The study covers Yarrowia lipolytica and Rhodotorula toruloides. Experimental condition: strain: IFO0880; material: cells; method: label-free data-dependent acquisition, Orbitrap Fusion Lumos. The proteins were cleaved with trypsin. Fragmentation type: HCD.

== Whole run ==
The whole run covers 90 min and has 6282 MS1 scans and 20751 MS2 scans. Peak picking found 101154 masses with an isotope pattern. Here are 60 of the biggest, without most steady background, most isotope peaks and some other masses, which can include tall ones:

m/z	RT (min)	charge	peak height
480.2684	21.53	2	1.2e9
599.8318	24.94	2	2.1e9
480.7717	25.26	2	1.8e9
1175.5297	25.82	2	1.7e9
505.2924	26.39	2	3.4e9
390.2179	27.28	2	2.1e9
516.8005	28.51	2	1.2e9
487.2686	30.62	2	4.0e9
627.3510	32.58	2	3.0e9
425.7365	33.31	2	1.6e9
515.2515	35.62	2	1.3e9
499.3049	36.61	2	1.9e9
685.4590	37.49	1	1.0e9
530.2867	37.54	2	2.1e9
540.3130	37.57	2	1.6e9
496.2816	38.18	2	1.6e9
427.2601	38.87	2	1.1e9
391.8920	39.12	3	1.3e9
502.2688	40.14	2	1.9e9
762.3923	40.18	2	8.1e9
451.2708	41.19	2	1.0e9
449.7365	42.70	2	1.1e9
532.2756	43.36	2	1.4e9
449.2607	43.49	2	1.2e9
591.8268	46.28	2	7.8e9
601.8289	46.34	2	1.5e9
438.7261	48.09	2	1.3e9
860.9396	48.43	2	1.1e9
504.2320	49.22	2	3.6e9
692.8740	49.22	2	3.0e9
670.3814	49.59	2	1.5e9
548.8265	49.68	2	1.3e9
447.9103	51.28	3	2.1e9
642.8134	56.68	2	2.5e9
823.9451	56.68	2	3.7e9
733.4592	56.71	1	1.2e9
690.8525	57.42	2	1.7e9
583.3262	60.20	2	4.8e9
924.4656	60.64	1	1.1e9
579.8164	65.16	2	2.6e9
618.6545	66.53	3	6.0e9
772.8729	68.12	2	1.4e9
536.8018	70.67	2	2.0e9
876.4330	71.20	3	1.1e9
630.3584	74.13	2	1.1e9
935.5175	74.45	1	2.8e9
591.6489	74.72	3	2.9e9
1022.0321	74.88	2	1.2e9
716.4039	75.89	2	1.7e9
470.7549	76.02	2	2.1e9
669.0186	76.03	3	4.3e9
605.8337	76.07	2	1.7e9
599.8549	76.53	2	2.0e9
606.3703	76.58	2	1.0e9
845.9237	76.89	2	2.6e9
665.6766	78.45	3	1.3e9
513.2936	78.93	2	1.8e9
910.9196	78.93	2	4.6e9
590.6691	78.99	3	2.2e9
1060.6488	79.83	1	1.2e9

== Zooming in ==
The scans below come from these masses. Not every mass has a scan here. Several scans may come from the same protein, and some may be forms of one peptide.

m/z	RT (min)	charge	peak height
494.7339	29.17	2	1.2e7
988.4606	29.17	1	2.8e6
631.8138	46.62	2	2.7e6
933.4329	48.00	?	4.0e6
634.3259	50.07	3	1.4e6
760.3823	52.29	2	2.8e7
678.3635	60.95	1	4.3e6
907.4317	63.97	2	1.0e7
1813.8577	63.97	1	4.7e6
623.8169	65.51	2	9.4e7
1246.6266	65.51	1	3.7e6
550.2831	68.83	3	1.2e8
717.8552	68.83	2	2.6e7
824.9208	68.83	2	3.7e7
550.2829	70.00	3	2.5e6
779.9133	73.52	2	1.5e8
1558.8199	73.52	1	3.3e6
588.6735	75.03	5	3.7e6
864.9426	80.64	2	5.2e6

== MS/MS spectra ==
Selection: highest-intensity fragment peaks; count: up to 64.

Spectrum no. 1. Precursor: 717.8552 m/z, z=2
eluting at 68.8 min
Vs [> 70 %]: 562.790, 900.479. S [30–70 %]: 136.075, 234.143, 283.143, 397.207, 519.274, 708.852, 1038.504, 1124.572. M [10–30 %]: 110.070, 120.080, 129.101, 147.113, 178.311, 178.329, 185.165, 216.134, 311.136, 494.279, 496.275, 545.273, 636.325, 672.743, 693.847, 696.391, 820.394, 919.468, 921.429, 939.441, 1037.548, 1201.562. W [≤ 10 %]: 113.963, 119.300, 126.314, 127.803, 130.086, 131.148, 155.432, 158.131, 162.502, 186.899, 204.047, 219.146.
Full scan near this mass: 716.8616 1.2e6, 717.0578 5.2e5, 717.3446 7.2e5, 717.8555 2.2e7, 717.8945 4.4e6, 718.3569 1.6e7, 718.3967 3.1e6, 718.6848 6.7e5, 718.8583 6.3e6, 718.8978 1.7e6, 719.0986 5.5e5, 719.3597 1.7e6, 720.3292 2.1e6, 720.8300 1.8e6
Fragment annotation: immonium H = 110.070; immonium F = 120.080; y1-H2O = 129.101; y1-NH3 = 130.086; immonium Y = 136.075; y1 = 147.113; y2-H2O = 216.134; y2 = 234.143; a2 = 283.143; b2 = 311.136; y3 = 397.207; y4 = 496.275; y9++ = 519.274; y10++ = 562.790; y11++ = 636.325; y6 = 696.391; prec-H2O++ = 708.852; y8 = 900.479; b8-H2O = 921.429; b8 = 939.441; y9 = 1037.548; b9 = 1038.504; y10 = 1124.572; b10 = 1201.562
Peptide call: YFSHGFSLVYSK
Conf.: 99%
Source protein: Ketol-acid reductoisomerase, mitochondrial (FGENESH: predicted gene_1.723, A0A0K3C8D1)

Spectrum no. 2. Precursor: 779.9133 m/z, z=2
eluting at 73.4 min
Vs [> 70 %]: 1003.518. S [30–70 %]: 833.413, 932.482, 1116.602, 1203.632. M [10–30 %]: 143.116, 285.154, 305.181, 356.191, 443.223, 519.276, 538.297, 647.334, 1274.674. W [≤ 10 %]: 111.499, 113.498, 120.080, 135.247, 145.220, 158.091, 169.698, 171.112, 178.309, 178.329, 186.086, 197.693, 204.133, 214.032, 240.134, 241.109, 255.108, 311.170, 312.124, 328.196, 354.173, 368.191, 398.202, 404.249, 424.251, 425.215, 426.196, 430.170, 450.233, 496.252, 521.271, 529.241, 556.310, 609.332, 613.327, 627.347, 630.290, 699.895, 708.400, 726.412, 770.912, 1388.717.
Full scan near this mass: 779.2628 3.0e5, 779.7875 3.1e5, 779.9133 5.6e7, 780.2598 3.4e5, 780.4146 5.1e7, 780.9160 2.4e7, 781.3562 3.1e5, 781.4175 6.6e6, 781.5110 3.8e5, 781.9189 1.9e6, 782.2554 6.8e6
Fragment annotation: a2 = 143.116; internal-NA-CO = 158.091; b2 = 171.112; internal-NA = 186.086; y2 = 204.133; b3 = 285.154; y3 = 305.181; a4 = 328.196; b4 = 356.191; y4 = 404.249; b5-H2O = 425.215; b5-NH3 = 426.196; internal-WQD = 430.170; b5 = 443.223; y5 = 519.276; internal-VWQD = 529.241; b6-H2O = 538.297; b6 = 556.310; b7-H2O = 609.332; b7 = 627.347; y6 = 647.334; b8-H2O = 708.400; b8 = 726.412; prec-H2O++ = 770.912; y7 = 833.413; y8 = 932.482; y9 = 1003.518; y10 = 1116.602; y11 = 1203.632; y12 = 1274.674; y13 = 1388.717
Peptide call: GINASIAVWQDVTGK
Conf.: 99%
Source protein: Ketol-acid reductoisomerase, mitochondrial (FGENESH: predicted gene_1.723, A0A0K3C8D1)

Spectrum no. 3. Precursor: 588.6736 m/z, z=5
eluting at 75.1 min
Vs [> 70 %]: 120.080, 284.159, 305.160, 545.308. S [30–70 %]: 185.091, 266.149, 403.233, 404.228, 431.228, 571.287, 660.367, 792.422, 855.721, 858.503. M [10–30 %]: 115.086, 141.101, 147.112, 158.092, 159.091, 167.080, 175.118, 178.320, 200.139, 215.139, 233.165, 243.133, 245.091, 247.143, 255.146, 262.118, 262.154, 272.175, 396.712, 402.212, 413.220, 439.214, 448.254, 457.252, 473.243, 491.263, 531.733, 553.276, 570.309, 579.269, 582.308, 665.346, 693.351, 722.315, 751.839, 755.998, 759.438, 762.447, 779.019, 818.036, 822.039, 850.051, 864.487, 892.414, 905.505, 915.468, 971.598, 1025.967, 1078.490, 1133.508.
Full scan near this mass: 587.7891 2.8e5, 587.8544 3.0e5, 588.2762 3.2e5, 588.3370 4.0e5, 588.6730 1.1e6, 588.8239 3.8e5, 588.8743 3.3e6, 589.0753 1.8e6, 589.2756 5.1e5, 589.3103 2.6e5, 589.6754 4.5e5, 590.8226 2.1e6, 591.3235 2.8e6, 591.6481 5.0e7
Fragment annotation: nothing assigned
Peptide call: unidentified

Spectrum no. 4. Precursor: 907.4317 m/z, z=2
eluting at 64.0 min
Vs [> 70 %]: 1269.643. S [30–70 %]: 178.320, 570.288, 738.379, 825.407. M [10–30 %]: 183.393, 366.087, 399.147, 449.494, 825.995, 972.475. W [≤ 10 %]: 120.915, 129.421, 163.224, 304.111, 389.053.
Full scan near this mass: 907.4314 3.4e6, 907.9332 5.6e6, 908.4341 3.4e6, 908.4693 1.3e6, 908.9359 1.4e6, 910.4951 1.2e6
Fragment annotation: internal-STD = 304.111; b4-H2O = 399.147; y6 = 570.288; y8 = 738.379; y9 = 825.407; y10 = 972.475; y13 = 1269.643
Peptide call: (ac)-ASTDQPSLFSPAPGGPDK
Conf.: 90%
Source protein: histone deacetylase (AAT19DRAFT_16078, A0A2T0A5N9)

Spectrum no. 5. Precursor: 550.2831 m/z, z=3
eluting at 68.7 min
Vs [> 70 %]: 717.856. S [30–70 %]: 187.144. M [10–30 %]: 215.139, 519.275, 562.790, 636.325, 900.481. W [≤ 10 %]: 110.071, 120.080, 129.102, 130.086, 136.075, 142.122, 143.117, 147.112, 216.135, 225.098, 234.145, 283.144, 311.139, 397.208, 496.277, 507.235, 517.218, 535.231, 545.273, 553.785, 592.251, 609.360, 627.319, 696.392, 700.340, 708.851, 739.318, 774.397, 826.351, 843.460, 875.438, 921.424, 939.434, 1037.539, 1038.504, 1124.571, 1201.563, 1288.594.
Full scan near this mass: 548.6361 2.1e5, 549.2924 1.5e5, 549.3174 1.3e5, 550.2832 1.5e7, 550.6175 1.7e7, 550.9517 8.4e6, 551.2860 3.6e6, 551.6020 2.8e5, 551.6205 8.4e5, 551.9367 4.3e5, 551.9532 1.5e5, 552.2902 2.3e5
Relative to scan 1, the neutral mass is about 214.13 Da heavier. The two peak together, so the shorter may have broken off the longer in the ion source. The peaks in common include scan 1's y4, y6, y8, y9, y9++, y10, y10++ and y11++.
Fragment annotation: immonium H = 110.071; immonium F = 120.080; y1-H2O = 129.102; y1-NH3 = 130.086; immonium Y = 136.075; y1 = 147.112; a2 = 187.144; b2 = 215.139; y2-H2O = 216.135; internal-SH = 225.098; y2 = 234.145; internal-YF-CO = 283.144; internal-YF = 311.139; y3 = 397.208; y4 = 496.277; y9++ = 519.275; internal-YFSH = 535.231; y10-H2O++ = 553.785; y10++ = 562.790; y5 = 609.360; y11-H2O++ = 627.319; y11++ = 636.325; y6 = 696.392; y12-H2O++ = 708.851; y12++ = 717.856; y13++ = 774.397; y7 = 843.460; y8 = 900.481; y9 = 1037.539; y10 = 1124.571
Peptide call: TLYFSHGFSLVYSK
Conf.: 99%
Source protein: Ketol-acid reductoisomerase, mitochondrial (FGENESH: predicted gene_1.723, A0A0K3C8D1)

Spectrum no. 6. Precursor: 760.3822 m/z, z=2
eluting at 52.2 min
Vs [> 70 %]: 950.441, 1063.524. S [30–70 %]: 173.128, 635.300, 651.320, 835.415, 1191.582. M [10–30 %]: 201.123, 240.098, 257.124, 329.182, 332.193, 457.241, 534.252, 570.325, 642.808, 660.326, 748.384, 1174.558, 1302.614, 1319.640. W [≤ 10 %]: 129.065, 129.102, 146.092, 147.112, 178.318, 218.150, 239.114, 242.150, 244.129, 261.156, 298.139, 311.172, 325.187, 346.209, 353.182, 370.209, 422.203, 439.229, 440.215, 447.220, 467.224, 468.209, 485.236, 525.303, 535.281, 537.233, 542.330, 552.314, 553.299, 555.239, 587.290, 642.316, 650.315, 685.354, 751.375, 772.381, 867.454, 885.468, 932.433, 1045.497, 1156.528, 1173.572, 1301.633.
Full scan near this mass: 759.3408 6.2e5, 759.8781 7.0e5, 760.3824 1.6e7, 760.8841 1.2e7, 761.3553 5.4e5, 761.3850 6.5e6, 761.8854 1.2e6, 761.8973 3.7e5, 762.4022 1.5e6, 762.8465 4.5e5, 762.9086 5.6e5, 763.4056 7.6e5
Fragment annotation: y1-H2O = 129.102; y1 = 147.112; a2 = 173.128; b2 = 201.123; internal-LQ = 242.150; y2-NH3 = 244.129; internal-QQ = 257.124; y2 = 261.156; b3-H2O = 311.172; b3 = 329.182; y3 = 332.193; internal-LQQ = 370.209; b4-H2O = 439.229; b4-NH3 = 440.215; y4 = 447.220; b4 = 457.241; internal-QQLD = 485.236; y5 = 534.252; a5 = 542.330; b5-H2O = 552.314; b5-NH3 = 553.299; b5 = 570.325; y11-H2O++ = 587.290; y6 = 635.300; y12-H2O++ = 651.320; y12++ = 660.326; b6 = 685.354; y7 = 748.384; prec-H2O++ = 751.375; b7 = 772.381; y8 = 835.415; b8-H2O = 867.454; b8 = 885.468; y9-H2O = 932.433; y9 = 950.441; y10 = 1063.524; y11-H2O = 1173.572; y11-NH3 = 1174.558; y11 = 1191.582; y12-H2O = 1301.633; y12-NH3 = 1302.614; y12 = 1319.640
Peptide call: SLQQLDSLTSDANK
Conf.: 99%
Source protein: BY PROTMAP: gi|472588598|gb|EMS26070.1| thioredoxin family protein [Rhodosporidium toruloides NP11] gi|647396387|emb|CDR38528.1| RHTO0S03e10506g1_1 [Rhodosporidium toruloides] (FGENESH: predicted gene_1.435, A0A0K3C4L5)

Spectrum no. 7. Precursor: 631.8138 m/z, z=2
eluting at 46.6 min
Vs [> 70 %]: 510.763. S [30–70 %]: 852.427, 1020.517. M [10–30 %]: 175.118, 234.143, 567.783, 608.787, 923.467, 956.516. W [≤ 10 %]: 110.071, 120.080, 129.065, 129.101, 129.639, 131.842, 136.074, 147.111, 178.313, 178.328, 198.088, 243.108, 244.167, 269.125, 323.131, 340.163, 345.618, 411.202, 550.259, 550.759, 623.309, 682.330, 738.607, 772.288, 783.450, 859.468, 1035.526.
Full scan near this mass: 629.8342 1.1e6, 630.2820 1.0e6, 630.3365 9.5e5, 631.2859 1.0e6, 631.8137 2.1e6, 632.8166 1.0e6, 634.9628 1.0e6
Fragment annotation: b2 = 129.065; y1-H2O = 129.101; y1 = 147.111; y2 = 234.143; b3 = 243.108; b4-NH3 = 323.131; b4 = 340.163; b5 = 411.202; y10++ = 510.763; y11++ = 567.783; y6 = 682.330; y8 = 852.427; y9-CH4SO = 859.468; y9 = 923.467; y10-CH4SO = 956.516; y10 = 1020.517
Peptide call: GANPAGLM(ox)AMVSK
Conf.: 55%
Runners-up: GANPAGLMAM(ox)VSK 40%
Source protein: BY PROTMAP: gi|472588598|gb|EMS26070.1| thioredoxin family protein [Rhodosporidium toruloides NP11] gi|647396387|emb|CDR38528.1| RHTO0S03e10506g1_1 [Rhodosporidium toruloides] (FGENESH: predicted gene_1.435, A0A0K3C4L5)

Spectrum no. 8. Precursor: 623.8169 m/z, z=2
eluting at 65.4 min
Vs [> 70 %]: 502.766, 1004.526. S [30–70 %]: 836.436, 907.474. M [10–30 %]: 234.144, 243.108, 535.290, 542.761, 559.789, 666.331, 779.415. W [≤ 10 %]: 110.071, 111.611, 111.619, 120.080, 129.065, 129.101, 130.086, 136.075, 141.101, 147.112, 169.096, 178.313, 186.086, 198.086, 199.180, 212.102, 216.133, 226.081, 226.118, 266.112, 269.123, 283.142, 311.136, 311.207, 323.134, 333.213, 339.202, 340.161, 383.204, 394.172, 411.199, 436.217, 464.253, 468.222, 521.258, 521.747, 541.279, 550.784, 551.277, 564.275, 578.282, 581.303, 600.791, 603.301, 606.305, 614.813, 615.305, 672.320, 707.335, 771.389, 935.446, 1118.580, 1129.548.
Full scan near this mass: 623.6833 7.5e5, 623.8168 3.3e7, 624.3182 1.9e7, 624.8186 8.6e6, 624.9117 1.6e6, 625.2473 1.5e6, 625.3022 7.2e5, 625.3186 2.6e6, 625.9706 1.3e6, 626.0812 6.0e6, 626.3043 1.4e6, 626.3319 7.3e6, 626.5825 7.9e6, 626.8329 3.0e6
Fragment annotation: b2 = 129.065; y1-H2O = 129.101; y1-NH3 = 130.086; internal-PA-CO = 141.101; y1 = 147.112; internal-PA = 169.096; internal-AN = 186.086; internal-NP = 212.102; y2-H2O = 216.133; b3-NH3 = 226.081; internal-PAG = 226.118; y2 = 234.144; b3 = 243.108; internal-ANP = 283.142; b4-NH3 = 323.134; y3 = 333.213; internal-PAGL = 339.202; b4 = 340.161; a5 = 383.204; b5-NH3 = 394.172; b5 = 411.199; y4 = 464.253; b6 = 468.222; y10++ = 502.766; y5 = 535.290; internal-PAGLMA = 541.279; y11-H2O++ = 550.784; y11-NH3++ = 551.277; y11++ = 559.789; b7-NH3 = 564.275; b7 = 581.303; prec-H2O++ = 614.813; prec-NH3++ = 615.305; y6 = 666.331; y7 = 779.415; y8 = 836.436; y9 = 907.474; y10 = 1004.526
Peptide call: GANPAGLMAMVSK
Conf.: 99%
Source protein: BY PROTMAP: gi|472588598|gb|EMS26070.1| thioredoxin family protein [Rhodosporidium toruloides NP11] gi|647396387|emb|CDR38528.1| RHTO0S03e10506g1_1 [Rhodosporidium toruloides] (FGENESH: predicted gene_1.435, A0A0K3C4L5)

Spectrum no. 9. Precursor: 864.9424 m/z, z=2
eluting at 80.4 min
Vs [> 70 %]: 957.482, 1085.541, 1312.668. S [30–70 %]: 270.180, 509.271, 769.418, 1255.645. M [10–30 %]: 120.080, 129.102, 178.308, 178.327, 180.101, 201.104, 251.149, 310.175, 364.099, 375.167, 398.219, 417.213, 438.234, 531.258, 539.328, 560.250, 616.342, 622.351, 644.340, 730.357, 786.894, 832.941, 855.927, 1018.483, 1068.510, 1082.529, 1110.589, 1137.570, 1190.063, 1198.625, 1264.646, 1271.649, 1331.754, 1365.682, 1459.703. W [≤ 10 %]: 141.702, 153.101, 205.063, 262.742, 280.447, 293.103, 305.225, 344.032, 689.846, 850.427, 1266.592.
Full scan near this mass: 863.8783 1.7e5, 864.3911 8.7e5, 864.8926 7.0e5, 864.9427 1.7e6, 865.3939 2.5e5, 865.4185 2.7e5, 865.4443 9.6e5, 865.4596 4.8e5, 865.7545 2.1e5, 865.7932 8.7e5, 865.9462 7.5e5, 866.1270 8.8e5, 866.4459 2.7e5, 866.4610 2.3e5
Fragment annotation: immonium F = 120.080; a2 = 129.102; internal-M(ox)G = 205.063; b3 = 270.180; y2 = 310.175; internal-LM(ox)GG = 375.167; b4 = 417.213; y3 = 438.234; y4 = 509.271; b6 = 531.258; a7 = 616.342; y5 = 622.351; b7 = 644.340; y13++ = 730.357; y6 = 769.418; y14++ = 786.894; prec-CH4SO++ = 832.941; y8 = 957.482; y9-NH3 = 1068.510; y9 = 1085.541; y10 = 1198.625; y11 = 1255.645; y12 = 1312.668; y13 = 1459.703
Peptide call: GVLM(ox)GGIQGMFLAQYK
Conf.: 99%
Source protein: Ketol-acid reductoisomerase, mitochondrial (FGENESH: predicted gene_1.723, A0A0K3C8D1)

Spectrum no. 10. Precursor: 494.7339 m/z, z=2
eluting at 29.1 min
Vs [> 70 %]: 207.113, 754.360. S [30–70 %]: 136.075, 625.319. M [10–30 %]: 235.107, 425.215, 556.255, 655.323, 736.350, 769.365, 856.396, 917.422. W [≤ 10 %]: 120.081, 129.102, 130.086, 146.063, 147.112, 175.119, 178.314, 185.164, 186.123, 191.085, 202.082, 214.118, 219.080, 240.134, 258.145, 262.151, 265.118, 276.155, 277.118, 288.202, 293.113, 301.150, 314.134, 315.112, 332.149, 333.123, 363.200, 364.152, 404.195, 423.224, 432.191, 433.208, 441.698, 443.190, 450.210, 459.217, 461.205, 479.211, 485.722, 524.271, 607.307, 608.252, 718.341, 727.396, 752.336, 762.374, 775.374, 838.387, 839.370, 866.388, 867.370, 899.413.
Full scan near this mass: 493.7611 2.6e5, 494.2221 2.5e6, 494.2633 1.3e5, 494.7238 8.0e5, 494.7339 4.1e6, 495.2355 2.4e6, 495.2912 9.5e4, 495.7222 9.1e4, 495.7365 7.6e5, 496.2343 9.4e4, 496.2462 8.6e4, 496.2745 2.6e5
Fragment annotation: immonium F = 120.081; y1-H2O = 129.102; y1-NH3 = 130.086; immonium Y = 136.075; y1 = 147.112; a2 = 207.113; b2 = 235.107; y2-H2O = 258.145; internal-YE-CO = 265.118; y2 = 276.155; internal-FE = 277.118; internal-YE = 293.113; b3 = 364.152; y3 = 423.224; y7-H2O++ = 450.210; y7++ = 459.217; internal-ETTF = 479.211; y4 = 524.271; y5-H2O = 607.307; y5 = 625.319; y6-H2O = 736.350; y6 = 754.360; y7-H2O = 899.413; y7 = 917.422
Peptide call: AYETTFEK
Conf.: 99%
Source protein: Ketol-acid reductoisomerase, mitochondrial (FGENESH: predicted gene_1.723, A0A0K3C8D1)

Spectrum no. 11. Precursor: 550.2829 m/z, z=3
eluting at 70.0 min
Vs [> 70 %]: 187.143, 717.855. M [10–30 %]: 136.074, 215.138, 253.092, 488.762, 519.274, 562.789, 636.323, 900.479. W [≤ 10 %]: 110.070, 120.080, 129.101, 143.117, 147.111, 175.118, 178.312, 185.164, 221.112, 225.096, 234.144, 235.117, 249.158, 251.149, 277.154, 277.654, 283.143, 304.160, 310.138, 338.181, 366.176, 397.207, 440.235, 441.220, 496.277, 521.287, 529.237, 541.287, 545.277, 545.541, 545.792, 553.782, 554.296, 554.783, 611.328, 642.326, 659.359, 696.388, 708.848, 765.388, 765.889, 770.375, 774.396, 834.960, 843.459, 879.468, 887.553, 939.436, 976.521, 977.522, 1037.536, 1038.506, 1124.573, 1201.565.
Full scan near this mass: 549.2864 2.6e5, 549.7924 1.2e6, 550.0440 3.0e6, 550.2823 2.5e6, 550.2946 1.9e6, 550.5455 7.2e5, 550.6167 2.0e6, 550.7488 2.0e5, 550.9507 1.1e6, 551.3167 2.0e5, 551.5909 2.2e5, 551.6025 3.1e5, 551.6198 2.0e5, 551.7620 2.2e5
The same precursor as scan 5. Recurring here: that scan's y8, y9, y9++, y10, y10++, y11++, y12++ and y13++.
Fragment annotation: immonium H = 110.070; immonium F = 120.080; y1-H2O = 129.101; immonium Y = 136.074; y1 = 147.111; a2 = 187.143; b2 = 215.138; internal-SH = 225.096; y2 = 234.144; internal-LY-CO = 249.158; internal-LY = 277.154; b6-H2O++ = 366.176; y3 = 397.207; y4 = 496.277; y9++ = 519.274; y10-H2O++ = 553.782; y10++ = 562.789; y11++ = 636.323; y6 = 696.388; y12-H2O++ = 708.848; y12++ = 717.855; y13-H2O++ = 765.388; y13-NH3++ = 765.889; y13++ = 774.396; y7 = 843.459; y8 = 900.479; y9 = 1037.536; y10 = 1124.573
Peptide call: TLYFSHGFSLVYSK
Conf.: 99%
Source protein: Ketol-acid reductoisomerase, mitochondrial (FGENESH: predicted gene_1.723, A0A0K3C8D1)
Likely co-fragmented peptide: DHIYLQLSHLPPDILHER (4+), giving y1 = 175.118; b2 = 253.092; y2 = 304.160; y3 = 441.220; b4 = 529.237; b5 = 642.326; y7 = 879.468; y8 = 976.521

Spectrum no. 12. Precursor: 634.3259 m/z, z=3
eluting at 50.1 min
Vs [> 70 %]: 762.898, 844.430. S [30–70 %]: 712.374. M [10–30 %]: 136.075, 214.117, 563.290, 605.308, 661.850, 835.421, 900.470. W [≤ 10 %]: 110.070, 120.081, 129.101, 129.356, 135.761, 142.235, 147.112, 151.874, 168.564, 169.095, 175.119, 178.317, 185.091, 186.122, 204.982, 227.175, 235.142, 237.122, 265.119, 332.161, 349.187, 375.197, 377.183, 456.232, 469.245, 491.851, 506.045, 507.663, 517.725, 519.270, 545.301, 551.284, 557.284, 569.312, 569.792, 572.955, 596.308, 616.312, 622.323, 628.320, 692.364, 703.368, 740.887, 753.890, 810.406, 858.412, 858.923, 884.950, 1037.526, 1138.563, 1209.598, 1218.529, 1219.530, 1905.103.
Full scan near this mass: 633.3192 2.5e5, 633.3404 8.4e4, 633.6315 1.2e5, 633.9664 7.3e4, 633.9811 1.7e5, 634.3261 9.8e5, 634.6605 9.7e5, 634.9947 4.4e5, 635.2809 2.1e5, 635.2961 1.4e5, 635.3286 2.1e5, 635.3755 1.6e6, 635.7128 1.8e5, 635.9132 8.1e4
Fragment annotation: immonium H = 110.070; immonium F = 120.081; y1-H2O = 129.101; immonium Y = 136.075; y1 = 147.112; a3 = 186.122; b3 = 214.117; internal-YT-CO = 237.122; internal-YT = 265.119; a4 = 349.187; y4 = 375.197; b4 = 377.183; y10++ = 519.270; y6 = 545.301; y16+++ = 563.290; b11++ = 569.792; b12-H2O++ = 596.308; b12++ = 605.308; prec-H2O+++ = 628.320; y13++ = 661.850; b7 = 692.364; y14-H2O++ = 703.368; y14++ = 712.374; y15-H2O++ = 753.890; y15++ = 762.898; y16-H2O++ = 835.421; y16++ = 844.430; y17-H2O++ = 884.950; y9 = 900.470; y10 = 1037.526; b11 = 1138.563; b12 = 1209.598
Peptide call: GGVYTTLATHHAFGLGGNK
Conf.: 99%
Source protein: Uncharacterized protein (YALI1_B16419g, A0A1H6PX82, Yarrowia lipolytica)

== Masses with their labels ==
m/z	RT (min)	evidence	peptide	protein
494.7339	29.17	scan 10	AYETTFEK	Ketol-acid reductoisomerase, mitochondrial (A0A0K3C8D1)
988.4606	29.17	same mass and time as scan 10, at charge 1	AYETTFEK	Ketol-acid reductoisomerase, mitochondrial (A0A0K3C8D1)
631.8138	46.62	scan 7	GANPAGLM(ox)AMVSK (site uncertain)	BY PROTMAP: gi|472588598|gb|EMS26070.1| thioredoxin family protein [Rhodosporidium toruloides NP11] gi|647396387|emb|CDR38528.1| RHTO0S03e10506g1_1 [Rhodosporidium toruloides] (A0A0K3C4L5)
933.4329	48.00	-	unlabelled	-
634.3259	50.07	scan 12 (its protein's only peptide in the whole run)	GGVYTTLATHHAFGLGGNK	Uncharacterized protein (A0A1H6PX82) (rests on one peptide)
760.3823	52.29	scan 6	SLQQLDSLTSDANK	BY PROTMAP: gi|472588598|gb|EMS26070.1| thioredoxin family protein [Rhodosporidium toruloides NP11] gi|647396387|emb|CDR38528.1| RHTO0S03e10506g1_1 [Rhodosporidium toruloides] (A0A0K3C4L5)
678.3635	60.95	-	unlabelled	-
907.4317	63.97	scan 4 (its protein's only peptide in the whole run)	(ac)-ASTDQPSLFSPAPGGPDK	histone deacetylase (A0A2T0A5N9) (rests on one peptide)
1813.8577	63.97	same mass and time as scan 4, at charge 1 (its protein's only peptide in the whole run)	(ac)-ASTDQPSLFSPAPGGPDK	histone deacetylase (A0A2T0A5N9) (rests on one peptide)
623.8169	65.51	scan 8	GANPAGLMAMVSK	BY PROTMAP: gi|472588598|gb|EMS26070.1| thioredoxin family protein [Rhodosporidium toruloides NP11] gi|647396387|emb|CDR38528.1| RHTO0S03e10506g1_1 [Rhodosporidium toruloides] (A0A0K3C4L5)
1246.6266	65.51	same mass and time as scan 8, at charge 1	GANPAGLMAMVSK	BY PROTMAP: gi|472588598|gb|EMS26070.1| thioredoxin family protein [Rhodosporidium toruloides NP11] gi|647396387|emb|CDR38528.1| RHTO0S03e10506g1_1 [Rhodosporidium toruloides] (A0A0K3C4L5)
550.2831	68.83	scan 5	TLYFSHGFSLVYSK	Ketol-acid reductoisomerase, mitochondrial (A0A0K3C8D1)
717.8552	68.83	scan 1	YFSHGFSLVYSK	Ketol-acid reductoisomerase, mitochondrial (A0A0K3C8D1)
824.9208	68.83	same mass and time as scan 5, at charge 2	TLYFSHGFSLVYSK	Ketol-acid reductoisomerase, mitochondrial (A0A0K3C8D1)
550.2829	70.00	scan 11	TLYFSHGFSLVYSK	Ketol-acid reductoisomerase, mitochondrial (A0A0K3C8D1)
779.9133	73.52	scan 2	GINASIAVWQDVTGK	Ketol-acid reductoisomerase, mitochondrial (A0A0K3C8D1)
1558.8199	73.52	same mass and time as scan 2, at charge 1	GINASIAVWQDVTGK	Ketol-acid reductoisomerase, mitochondrial (A0A0K3C8D1)
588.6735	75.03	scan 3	unlabelled	-
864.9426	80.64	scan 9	GVLM(ox)GGIQGMFLAQYK	Ketol-acid reductoisomerase, mitochondrial (A0A0K3C8D1)

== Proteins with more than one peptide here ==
- Scans 1, 2, 5, 9, 10 and 11: 5 peptides of Ketol-acid reductoisomerase, mitochondrial (FGENESH: predicted gene_1.723, A0A0K3C8D1). These scans cover residues 162-175, 208-222, 239-246 and 257-272 of its 393 residues.
- Scans 6, 7 and 8: 2 peptides of BY PROTMAP: gi|472588598|gb|EMS26070.1| thioredoxin family protein [Rhodosporidium toruloides NP11] gi|647396387|emb|CDR38528.1| RHTO0S03e10506g1_1 [Rhodosporidium toruloides] (FGENESH: predicted gene_1.435, A0A0K3C4L5). These scans cover residues 8-21 and 92-104 of its 291 residues.